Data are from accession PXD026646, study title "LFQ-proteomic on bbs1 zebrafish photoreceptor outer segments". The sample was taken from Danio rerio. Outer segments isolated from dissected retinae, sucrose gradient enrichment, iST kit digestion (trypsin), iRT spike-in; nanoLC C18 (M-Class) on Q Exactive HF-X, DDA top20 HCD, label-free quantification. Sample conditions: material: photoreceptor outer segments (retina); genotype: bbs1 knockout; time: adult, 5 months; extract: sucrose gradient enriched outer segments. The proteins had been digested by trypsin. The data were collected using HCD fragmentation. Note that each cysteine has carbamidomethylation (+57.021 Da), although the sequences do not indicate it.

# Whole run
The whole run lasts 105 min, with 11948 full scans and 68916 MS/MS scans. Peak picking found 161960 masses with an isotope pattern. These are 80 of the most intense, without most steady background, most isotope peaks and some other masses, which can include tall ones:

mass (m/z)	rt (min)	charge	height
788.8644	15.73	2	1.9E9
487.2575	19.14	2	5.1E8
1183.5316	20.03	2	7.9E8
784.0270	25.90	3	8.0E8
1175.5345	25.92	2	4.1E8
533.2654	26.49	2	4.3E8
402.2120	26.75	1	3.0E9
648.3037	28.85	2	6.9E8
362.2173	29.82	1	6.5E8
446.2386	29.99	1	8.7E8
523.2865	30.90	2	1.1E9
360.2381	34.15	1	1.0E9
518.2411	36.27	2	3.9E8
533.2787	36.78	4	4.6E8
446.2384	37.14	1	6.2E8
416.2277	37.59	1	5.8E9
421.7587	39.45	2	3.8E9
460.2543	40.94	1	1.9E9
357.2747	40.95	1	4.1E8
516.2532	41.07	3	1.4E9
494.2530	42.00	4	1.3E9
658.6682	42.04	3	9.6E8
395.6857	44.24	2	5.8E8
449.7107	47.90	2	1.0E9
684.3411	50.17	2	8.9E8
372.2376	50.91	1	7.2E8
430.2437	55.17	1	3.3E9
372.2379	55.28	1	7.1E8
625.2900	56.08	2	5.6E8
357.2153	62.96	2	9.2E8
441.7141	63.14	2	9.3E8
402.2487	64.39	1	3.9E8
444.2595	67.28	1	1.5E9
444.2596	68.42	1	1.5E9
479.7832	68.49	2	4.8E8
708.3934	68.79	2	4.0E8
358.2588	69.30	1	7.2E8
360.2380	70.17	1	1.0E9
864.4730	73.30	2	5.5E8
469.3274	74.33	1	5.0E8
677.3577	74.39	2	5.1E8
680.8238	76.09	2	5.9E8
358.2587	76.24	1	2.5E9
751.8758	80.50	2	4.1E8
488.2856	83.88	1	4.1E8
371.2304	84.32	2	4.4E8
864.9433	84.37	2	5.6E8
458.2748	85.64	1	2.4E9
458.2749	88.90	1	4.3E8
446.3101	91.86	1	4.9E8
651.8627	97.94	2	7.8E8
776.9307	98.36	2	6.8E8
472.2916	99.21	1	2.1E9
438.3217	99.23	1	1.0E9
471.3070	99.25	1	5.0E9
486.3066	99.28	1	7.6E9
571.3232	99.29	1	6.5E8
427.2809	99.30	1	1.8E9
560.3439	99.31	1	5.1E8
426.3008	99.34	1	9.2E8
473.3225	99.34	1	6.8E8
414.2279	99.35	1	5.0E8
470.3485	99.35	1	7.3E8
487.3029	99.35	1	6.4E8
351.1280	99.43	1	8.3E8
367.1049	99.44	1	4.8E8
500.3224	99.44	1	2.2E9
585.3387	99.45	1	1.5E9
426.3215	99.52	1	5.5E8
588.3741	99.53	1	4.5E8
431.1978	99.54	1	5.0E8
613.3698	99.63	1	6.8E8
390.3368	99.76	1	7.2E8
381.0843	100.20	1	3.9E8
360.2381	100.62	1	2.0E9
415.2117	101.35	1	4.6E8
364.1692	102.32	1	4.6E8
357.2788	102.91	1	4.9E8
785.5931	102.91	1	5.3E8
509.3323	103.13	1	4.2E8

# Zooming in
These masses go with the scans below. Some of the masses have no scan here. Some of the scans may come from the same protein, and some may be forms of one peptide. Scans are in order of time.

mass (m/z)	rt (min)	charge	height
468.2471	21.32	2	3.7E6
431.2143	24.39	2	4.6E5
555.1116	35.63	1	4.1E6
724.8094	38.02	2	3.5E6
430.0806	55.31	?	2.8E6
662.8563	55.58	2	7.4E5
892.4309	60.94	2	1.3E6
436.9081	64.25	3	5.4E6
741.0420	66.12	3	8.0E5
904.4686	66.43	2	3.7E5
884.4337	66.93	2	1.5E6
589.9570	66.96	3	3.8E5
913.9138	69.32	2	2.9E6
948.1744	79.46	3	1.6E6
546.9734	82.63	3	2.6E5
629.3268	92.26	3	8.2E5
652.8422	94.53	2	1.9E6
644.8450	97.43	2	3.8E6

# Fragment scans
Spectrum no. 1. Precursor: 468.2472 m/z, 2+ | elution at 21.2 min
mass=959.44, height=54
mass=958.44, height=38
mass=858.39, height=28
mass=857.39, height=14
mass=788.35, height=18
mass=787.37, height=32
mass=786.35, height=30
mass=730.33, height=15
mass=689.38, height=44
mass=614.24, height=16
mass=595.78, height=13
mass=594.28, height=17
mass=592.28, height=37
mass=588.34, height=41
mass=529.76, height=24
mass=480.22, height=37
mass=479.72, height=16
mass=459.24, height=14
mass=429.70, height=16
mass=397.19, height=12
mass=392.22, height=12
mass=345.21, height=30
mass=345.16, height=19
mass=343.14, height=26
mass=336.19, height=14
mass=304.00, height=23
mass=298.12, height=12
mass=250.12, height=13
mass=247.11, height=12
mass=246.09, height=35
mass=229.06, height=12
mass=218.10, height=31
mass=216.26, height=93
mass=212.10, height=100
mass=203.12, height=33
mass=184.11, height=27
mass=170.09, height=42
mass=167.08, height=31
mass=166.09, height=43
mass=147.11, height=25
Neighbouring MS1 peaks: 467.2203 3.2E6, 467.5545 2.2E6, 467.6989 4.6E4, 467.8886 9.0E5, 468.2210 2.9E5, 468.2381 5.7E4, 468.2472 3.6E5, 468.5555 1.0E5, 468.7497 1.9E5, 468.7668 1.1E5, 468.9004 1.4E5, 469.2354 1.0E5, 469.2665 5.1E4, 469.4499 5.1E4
Fragment ions: 147.11 = y1+ +K, 392.22 = y4+ +TSG, 588.34 = y6+ +PV, 689.38 = y7+ +T, 247.11 = b2+ +VM(+15.99), 336.19 = y7-H2O++, 459.24 = prec-H2O++
Match: VM(+15.99)TPVTSGK [90%]

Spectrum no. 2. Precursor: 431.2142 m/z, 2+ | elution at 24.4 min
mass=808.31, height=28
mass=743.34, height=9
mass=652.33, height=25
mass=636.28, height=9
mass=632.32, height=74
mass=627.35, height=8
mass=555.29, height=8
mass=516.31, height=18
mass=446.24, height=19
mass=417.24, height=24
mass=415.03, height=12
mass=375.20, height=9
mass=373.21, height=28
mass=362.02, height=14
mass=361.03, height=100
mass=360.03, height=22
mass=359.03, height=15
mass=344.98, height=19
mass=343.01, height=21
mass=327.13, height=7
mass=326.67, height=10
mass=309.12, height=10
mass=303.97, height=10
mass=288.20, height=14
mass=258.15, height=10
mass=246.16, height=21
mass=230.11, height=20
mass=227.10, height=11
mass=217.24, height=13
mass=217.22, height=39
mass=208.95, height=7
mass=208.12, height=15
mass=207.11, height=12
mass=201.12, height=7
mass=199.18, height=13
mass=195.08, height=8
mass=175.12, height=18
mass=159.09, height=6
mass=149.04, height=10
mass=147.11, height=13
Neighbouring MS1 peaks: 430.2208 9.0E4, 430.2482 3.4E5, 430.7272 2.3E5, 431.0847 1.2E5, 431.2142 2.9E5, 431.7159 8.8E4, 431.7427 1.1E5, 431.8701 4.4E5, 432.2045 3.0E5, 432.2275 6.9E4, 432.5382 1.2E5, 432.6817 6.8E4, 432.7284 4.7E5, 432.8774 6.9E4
Fragment ions: 175.12 = y1+ +R, 246.16 = y2+ +A, 375.20 = y3+ +E, 446.24 = y4+ +A, 632.32 = y5+ +W, 230.11 = b2+ +TQ, 743.34 = y6-NH3+, 159.09 = imm(W)
Match: TQWAEAR [99%]

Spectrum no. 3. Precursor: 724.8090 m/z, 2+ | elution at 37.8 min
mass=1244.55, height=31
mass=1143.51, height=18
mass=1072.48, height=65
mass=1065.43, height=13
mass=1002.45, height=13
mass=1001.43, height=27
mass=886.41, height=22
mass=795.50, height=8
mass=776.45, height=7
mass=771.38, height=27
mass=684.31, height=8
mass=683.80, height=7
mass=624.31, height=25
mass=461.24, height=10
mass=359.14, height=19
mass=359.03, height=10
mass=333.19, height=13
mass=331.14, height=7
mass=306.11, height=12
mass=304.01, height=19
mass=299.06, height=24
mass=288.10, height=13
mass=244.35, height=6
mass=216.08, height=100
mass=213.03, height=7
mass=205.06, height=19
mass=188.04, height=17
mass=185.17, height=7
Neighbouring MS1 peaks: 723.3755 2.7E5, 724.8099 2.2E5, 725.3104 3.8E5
Fragment ions: 333.19 = y3+ +GTR, 461.24 = y4+ +Q, 624.31 = y5+ +Y, 771.38 = y6+ +F, 886.41 = y7+ +D, 1001.43 = y8+ +D, 1072.48 = y9+ +A, 1143.51 = y10+ +A, 1244.55 = y11+ +T, 205.06 = b2+ +GM(+15.99), 306.11 = b3+ +T, 288.10 = b3-H2O+, 359.14 = b4-H2O+
Match: GM(+15.99)TAADDFYQGTR [99%]

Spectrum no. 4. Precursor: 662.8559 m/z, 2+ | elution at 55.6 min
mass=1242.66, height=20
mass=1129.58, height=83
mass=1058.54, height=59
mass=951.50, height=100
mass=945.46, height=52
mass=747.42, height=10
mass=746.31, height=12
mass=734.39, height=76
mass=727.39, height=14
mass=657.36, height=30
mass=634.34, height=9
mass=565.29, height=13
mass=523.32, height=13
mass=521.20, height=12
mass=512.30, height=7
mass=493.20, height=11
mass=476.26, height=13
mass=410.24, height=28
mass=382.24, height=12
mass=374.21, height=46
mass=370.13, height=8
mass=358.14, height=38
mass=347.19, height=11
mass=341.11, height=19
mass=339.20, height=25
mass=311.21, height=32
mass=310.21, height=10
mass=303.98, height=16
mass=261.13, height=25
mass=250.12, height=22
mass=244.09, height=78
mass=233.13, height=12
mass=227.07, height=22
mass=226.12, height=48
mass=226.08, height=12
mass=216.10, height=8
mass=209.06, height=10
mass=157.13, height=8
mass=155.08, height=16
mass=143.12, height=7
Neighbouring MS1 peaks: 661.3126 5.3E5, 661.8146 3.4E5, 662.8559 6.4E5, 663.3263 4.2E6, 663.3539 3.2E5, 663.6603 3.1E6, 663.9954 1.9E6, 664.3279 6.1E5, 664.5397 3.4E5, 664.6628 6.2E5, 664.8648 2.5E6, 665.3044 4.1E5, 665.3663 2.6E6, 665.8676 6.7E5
Fragment ions: 512.30 = y4+, 951.50 = y9+, 476.26 = y9++, 261.13 = b2+ +M(+15.99)L, 374.21 = b3+ +I, 310.21 = b3-CH4SO+, 233.13 = a2+
Match: M(+15.99)LIPGGIDVHTR [90%]

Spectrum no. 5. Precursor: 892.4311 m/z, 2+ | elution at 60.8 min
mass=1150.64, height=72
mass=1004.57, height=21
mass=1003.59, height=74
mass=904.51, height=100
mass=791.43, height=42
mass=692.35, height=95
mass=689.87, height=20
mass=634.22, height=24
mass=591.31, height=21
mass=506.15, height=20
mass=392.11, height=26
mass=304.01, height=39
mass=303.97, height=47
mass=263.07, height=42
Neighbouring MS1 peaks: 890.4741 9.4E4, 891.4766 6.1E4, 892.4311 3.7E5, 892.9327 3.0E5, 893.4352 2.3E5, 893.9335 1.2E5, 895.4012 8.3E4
Fragment ions: 591.31 = y6+, 692.35 = y7+ +T, 791.43 = y8+ +V, 904.51 = y9+ +L, 1003.59 = y10+ +V, 1150.64 = y11+ +F, 263.07 = b2+ +M(+15.99)D, 392.11 = b3+ +E, 506.15 = b4+ +N, 634.22 = b5+ +Q
Match: M(+15.99)DENQFVLVTSTNAAK [99%]

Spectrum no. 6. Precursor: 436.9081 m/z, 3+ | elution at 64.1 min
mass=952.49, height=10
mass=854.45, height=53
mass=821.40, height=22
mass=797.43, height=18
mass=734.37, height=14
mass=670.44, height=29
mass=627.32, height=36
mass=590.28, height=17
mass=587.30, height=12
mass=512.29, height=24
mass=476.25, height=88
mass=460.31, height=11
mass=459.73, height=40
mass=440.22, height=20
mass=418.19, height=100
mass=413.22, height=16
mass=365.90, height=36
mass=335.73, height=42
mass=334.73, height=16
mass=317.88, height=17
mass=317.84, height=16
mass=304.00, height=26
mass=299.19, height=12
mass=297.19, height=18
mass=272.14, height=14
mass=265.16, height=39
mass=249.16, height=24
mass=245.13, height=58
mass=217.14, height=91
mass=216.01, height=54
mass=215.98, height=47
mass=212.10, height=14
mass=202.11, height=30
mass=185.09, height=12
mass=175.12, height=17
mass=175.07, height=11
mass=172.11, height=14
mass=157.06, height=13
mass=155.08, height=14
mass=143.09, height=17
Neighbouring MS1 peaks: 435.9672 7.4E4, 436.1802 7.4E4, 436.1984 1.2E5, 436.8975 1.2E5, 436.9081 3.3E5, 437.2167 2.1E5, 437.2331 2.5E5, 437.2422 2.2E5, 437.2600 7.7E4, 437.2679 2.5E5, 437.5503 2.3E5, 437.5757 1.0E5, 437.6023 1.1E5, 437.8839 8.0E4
Fragment ions: 175.12 = y1+ +R, 413.22 = y3+ +HT, 627.32 = y5+ +DV, 854.45 = y8+ +GGI, 476.25 = y9++ +P, 317.84 = y9+++, 245.13 = b2+ +ML, 512.29 = b5+ +IPG, 797.43 = b8+ +GID, 217.14 = a2+, 212.10 = internal PGG
Match: MLIPGGIDVHTR [99%]

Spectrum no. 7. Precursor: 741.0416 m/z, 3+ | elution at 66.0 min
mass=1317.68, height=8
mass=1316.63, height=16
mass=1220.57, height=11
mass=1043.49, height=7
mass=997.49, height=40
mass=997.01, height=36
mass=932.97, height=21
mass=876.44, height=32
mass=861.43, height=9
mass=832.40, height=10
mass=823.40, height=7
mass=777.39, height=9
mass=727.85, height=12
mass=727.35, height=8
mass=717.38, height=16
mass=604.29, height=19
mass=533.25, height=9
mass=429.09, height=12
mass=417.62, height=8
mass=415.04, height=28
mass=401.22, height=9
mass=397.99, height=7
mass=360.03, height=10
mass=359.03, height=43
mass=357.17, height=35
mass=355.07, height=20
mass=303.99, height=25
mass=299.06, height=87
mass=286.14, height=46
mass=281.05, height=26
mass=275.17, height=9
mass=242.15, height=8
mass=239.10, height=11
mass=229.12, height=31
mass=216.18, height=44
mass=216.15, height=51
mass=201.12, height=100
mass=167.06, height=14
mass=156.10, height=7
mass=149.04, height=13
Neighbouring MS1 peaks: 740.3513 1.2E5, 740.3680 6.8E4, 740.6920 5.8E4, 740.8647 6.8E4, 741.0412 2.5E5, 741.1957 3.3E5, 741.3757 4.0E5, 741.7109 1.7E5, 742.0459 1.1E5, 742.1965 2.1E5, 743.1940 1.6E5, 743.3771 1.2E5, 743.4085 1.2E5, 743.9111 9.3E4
Fragment ions: 275.17 = y2+ +QK, 533.25 = y4+ +EE, 604.29 = y5+ +A, 717.38 = y6+ +I, 1316.63 = y12+, 727.35 = y13++ +H, 876.44 = y16++ +AQV, 932.97 = y17++ +I, 997.01 = y19++ +GA, 229.12 = b2+ +DL, 286.14 = b3+ +G, 357.17 = b4+ +A, 832.40 = y15-NH3++, 201.12 = a2+, 242.15 = internal LGA, 727.85 = y13++ isotope
Match: DLGAIAQVHAENGDIIAEEQK [99%]

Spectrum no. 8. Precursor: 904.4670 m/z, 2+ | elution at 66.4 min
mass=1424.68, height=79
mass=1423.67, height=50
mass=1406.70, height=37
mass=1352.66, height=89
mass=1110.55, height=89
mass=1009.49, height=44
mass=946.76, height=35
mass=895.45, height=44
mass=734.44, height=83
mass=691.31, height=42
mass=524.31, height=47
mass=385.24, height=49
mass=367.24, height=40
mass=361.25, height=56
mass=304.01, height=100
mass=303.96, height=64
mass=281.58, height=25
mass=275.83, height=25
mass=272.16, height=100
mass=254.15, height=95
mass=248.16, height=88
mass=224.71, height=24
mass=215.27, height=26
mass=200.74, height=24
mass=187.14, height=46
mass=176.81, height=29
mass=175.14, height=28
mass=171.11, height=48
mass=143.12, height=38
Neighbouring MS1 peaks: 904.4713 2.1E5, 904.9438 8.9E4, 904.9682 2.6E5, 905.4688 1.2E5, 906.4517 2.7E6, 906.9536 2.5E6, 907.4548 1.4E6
Fragment ions: 248.16 = y2+ +TK, 361.25 = y3+ +I, 524.31 = y4+ +Y, 734.44 = y6+ +PL, 1009.49 = y8+ +N(+0.98)C, 1110.55 = y9+ +T, 1352.66 = y11+ +NQ, 1423.67 = y12+ +A, 171.11 = b2+ +AV, 272.16 = b3+ +T, 385.24 = b4+ +I, 254.15 = b3-H2O+, 367.24 = b4-H2O+, 143.12 = a2+, 895.45 = prec-H2O++, 1424.68 = y12+ isotope
Match: AVTIANQTN(+0.98)CPLYITK [98%]

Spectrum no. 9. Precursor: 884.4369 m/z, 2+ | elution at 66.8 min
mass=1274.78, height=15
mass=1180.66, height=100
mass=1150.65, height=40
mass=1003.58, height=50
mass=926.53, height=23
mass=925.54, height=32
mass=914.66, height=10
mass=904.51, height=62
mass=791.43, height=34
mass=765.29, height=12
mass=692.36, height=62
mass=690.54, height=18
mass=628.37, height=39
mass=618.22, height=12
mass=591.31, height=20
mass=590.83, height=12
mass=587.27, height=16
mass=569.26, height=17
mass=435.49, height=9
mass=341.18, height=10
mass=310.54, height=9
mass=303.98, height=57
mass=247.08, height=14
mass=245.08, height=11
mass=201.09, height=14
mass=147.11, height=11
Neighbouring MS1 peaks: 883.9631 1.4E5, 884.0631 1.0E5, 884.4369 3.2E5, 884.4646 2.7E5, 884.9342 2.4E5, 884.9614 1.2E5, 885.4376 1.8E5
Relative to scan 5, the neutral mass is about 15.99 Da lighter. Recurring here: scan 5's y6+, y7+, y8+, y9+, y10+ and y11+. Moved by the same mass: that scan's b2+ to 247.08, b5+ to 618.22.
Fragment ions: 147.11 = y1+ +K, 591.31 = y6+, 692.36 = y7+ +T, 791.43 = y8+ +V, 904.51 = y9+ +L, 1003.58 = y10+ +V, 1150.65 = y11+ +F, 247.08 = b2+ +MD, 618.22 = b5+ +ENQ, 765.29 = b6+ +F, 245.08 = internal DE
Match: MDENQFVLVTSTNAAK [99%]

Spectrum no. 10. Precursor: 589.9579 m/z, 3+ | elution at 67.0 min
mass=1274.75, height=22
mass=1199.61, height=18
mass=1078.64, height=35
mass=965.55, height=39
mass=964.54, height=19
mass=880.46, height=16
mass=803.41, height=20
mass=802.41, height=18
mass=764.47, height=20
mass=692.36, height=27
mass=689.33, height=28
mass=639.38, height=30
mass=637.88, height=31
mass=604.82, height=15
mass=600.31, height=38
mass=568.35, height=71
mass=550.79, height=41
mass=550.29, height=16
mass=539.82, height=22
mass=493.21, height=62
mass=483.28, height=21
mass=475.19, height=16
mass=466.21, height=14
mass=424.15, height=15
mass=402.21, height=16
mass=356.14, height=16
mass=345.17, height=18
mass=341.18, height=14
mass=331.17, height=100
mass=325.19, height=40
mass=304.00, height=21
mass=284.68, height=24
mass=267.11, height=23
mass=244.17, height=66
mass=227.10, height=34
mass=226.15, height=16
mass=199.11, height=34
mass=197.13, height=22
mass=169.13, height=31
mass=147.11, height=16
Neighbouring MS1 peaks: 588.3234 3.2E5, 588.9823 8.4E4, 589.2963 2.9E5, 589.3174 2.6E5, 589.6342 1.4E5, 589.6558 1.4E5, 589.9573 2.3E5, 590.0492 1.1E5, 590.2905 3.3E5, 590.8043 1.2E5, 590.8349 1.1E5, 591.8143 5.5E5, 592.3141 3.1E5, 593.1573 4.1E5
Fragment ions: 147.11 = y1+ +K, 692.36 = y7+
Match: MDENQFVLVTSTNAAK [60%] or something else [40%]

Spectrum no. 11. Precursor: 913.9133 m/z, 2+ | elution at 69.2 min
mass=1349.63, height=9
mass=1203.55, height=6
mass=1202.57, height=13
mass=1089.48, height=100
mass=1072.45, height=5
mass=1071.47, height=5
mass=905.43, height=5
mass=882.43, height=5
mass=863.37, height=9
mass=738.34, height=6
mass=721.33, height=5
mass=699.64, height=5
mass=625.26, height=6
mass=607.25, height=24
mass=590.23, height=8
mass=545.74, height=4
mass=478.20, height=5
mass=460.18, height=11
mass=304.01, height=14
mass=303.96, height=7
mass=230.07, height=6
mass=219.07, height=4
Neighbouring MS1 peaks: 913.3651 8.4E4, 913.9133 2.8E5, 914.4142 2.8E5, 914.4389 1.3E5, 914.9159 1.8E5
Fragment ions: 863.37 = y8+, 1089.48 = y10+ +PE, 1202.57 = y11+ +I, 1349.63 = y12+ +F, 230.07 = b2+ +DN, 478.20 = b4+ +FT, 625.26 = b5+ +F, 738.34 = b6+ +I, 1071.47 = y10-H2O+, 1072.45 = y10-NH3+, 460.18 = b4-H2O+, 607.25 = b5-H2O+, 721.33 = b6-NH3+
Match: DNFTFIPEGTNGTEER [90%]

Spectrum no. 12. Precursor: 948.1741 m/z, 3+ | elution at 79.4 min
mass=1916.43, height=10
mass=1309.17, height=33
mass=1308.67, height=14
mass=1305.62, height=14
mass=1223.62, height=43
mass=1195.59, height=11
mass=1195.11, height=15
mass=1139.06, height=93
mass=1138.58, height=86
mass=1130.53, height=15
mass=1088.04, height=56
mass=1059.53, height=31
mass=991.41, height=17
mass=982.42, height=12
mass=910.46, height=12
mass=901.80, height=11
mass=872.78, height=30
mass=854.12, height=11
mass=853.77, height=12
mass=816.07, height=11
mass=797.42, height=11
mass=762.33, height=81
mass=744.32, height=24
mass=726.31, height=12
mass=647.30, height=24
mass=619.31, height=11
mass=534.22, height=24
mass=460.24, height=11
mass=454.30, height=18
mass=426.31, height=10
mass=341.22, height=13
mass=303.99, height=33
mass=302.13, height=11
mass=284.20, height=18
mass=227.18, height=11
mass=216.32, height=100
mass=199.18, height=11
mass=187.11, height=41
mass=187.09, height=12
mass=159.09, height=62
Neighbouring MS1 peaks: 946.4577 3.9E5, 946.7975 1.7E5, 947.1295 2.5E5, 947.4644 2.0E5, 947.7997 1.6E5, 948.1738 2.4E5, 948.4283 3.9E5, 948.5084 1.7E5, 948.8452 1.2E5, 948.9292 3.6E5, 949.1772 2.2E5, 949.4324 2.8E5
Fragment ions: 1059.53 = y19++, 1088.04 = y20++ +G, 1138.58 = y21++ +T, 1195.11 = y22++ +I, 1223.62 = y23++ +G, 1308.67 = y25++ +GL, 872.78 = y25+++, 227.18 = b2+ +IL, 284.20 = b3+ +G, 454.30 = b5+ +LG, 199.18 = a2+, 341.22 = internal LGLG, 1309.17 = y25++ isotope
Match: ILGLGITGPEGHVLSRPEEVEAEAVNR [90%]

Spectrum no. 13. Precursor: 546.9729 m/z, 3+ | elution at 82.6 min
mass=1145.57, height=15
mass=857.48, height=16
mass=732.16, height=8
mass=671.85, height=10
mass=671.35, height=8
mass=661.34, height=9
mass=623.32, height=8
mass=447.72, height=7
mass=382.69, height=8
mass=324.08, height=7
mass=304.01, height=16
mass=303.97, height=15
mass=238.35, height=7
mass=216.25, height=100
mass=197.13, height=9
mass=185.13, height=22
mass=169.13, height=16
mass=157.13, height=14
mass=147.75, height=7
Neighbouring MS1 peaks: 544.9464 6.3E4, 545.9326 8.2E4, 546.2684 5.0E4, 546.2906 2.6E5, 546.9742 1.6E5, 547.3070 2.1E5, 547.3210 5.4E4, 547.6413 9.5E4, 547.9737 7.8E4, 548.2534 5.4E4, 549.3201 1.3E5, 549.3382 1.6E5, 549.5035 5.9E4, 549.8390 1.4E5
Fragment ions: 661.34 = y5+, 857.48 = y7+ +PV, 1145.57 = y10+ +NSS, 671.35 = y12++ +PV, 185.13 = b2+ +LA, 157.13 = a2+, 671.85 = y12++ isotope
Match: LALPVNSSPVMVFHK [90%]

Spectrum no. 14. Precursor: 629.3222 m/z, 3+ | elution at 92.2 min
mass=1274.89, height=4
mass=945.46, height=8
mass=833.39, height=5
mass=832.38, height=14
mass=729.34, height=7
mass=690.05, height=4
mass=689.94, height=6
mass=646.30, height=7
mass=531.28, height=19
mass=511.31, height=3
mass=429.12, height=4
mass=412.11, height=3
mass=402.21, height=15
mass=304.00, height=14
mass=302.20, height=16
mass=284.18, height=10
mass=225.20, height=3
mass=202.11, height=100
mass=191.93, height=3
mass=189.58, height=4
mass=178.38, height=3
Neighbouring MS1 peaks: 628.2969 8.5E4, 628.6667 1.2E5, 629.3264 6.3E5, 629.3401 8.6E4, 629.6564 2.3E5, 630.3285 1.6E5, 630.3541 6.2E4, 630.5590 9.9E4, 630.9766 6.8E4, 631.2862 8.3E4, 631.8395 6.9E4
Fragment ions: 531.28 = y5+, 646.30 = y6+ +D, 832.38 = y7+ +W, 945.46 = y8+ +L, 729.34 = b8+
Match: IAVGSDADLVLWDPDATK [90%]

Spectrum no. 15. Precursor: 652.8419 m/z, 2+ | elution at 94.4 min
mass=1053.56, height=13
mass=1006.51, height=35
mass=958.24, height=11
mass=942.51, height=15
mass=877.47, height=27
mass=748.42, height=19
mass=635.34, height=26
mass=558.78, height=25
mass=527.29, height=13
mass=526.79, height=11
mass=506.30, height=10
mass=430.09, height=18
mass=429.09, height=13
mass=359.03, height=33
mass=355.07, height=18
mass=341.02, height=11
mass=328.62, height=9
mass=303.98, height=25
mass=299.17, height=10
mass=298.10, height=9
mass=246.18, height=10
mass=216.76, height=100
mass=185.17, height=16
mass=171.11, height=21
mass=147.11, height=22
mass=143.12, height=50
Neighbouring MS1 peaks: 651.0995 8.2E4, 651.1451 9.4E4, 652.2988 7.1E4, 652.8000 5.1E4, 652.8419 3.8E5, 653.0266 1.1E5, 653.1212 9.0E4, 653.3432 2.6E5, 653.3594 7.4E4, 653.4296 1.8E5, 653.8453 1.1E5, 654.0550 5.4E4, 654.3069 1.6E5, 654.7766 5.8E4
Fragment ions: 147.11 = y1+ +K, 246.18 = y2+ +V, 506.30 = y4+ +M(+15.99)L, 635.34 = y5+ +E, 748.42 = y6+ +I, 877.47 = y7+ +E, 1006.51 = y8+ +E, 171.11 = b2+ +GL, 299.17 = b3+ +Q, 558.78 = y9-H2O++, 143.12 = a2+
Match: GLQEEIEM(+15.99)LVK [99%]

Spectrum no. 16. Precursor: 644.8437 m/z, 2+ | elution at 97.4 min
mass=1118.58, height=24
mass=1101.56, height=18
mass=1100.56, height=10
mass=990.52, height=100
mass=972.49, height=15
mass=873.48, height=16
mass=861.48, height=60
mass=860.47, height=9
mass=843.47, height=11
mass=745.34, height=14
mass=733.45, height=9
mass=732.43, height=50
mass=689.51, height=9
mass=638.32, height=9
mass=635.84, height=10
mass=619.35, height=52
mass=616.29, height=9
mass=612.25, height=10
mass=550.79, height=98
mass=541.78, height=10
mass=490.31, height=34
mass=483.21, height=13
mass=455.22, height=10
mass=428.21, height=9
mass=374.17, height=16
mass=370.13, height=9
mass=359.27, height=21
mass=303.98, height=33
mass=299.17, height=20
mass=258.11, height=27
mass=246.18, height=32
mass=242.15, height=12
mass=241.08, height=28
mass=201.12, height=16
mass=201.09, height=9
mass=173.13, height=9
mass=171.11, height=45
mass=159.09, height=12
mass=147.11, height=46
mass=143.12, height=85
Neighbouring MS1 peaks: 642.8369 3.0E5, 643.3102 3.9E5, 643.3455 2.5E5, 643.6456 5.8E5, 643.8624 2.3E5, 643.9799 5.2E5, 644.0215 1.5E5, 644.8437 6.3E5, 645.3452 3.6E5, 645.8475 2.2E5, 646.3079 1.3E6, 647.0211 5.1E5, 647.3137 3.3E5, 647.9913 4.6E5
Compared with scan 15, this peptide measures about 16.00 Da lighter. Shared peaks include that scan's b2+, b3+, y1+ and y2+. Moved by the same mass: scan 15's y4+ to 490.31, y5+ to 619.35, y6+ to 732.43, y7+ to 861.48, y8+ to 990.52.
Fragment ions: 147.11 = y1+ +K, 246.18 = y2+ +V, 359.27 = y3+ +L, 490.31 = y4+ +M, 619.35 = y5+ +E, 732.43 = y6+ +I, 861.48 = y7+ +E, 990.52 = y8+ +E, 1118.58 = y9+ +Q, 171.11 = b2+ +GL, 299.17 = b3+ +Q, 428.21 = b4+ +E, 843.47 = y7-H2O+, 1100.56 = y9-H2O+, 1101.56 = y9-NH3+, 550.79 = y9-H2O++, 143.12 = a2+, 635.84 = prec-H2O++, 242.15 = internal LQ, 258.11 = internal QE, 374.17 = internal IEM
Match: GLQEEIEMLVK [99%]

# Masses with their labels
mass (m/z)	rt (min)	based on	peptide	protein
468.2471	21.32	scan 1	VM(+15.99)TPVTSGK	dpysl2a
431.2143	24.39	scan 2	TQWAEAR	chat
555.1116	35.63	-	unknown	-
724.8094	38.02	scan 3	GM(+15.99)TAADDFYQGTR	dpysl2a
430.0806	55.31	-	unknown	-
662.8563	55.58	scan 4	M(+15.99)LIPGGIDVHTR	dpysl2a
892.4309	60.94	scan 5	M(+15.99)DENQFVLVTSTNAAK	dpysl2a
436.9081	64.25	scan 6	MLIPGGIDVHTR	dpysl2a
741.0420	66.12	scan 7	DLGAIAQVHAENGDIIAEEQK	dpysl2a
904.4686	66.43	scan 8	AVTIANQTN(+0.98)CPLYITK	dpysl2a
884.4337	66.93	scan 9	MDENQFVLVTSTNAAK	dpysl2a
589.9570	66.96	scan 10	MDENQFVLVTSTNAAK (uncertain)	dpysl2a, if the peptide is right
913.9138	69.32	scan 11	DNFTFIPEGTNGTEER	dpysl2a
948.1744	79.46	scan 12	ILGLGITGPEGHVLSRPEEVEAEAVNR	dpysl2a
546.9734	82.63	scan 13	LALPVNSSPVMVFHK	chat
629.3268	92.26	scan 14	IAVGSDADLVLWDPDATK	dpysl2a
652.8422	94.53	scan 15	GLQEEIEM(+15.99)LVK	dpysl2a
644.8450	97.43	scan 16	GLQEEIEMLVK	dpysl2a

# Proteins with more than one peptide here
- Scans 1, 3, 4, 5, 6, 7, 8, 9, 11, 12, 14, 15 and 16: 10 peptides of Dihydropyrimidinase-related protein 2 (dpysl2a, A0A8M1RM42). These scans cover residues 65-76, 83-95, 148-158, 191-211, 213-255, 347-362, 376-391, 402-419 and 513-521 of its 573 residues. Scan 10 may belong here too.
- Scans 2 and 13: 2 peptides of Choline O-acetyltransferase (chat, B2ZGJ1). These scans cover residues 95-109 and 246-252 of its 637 residues.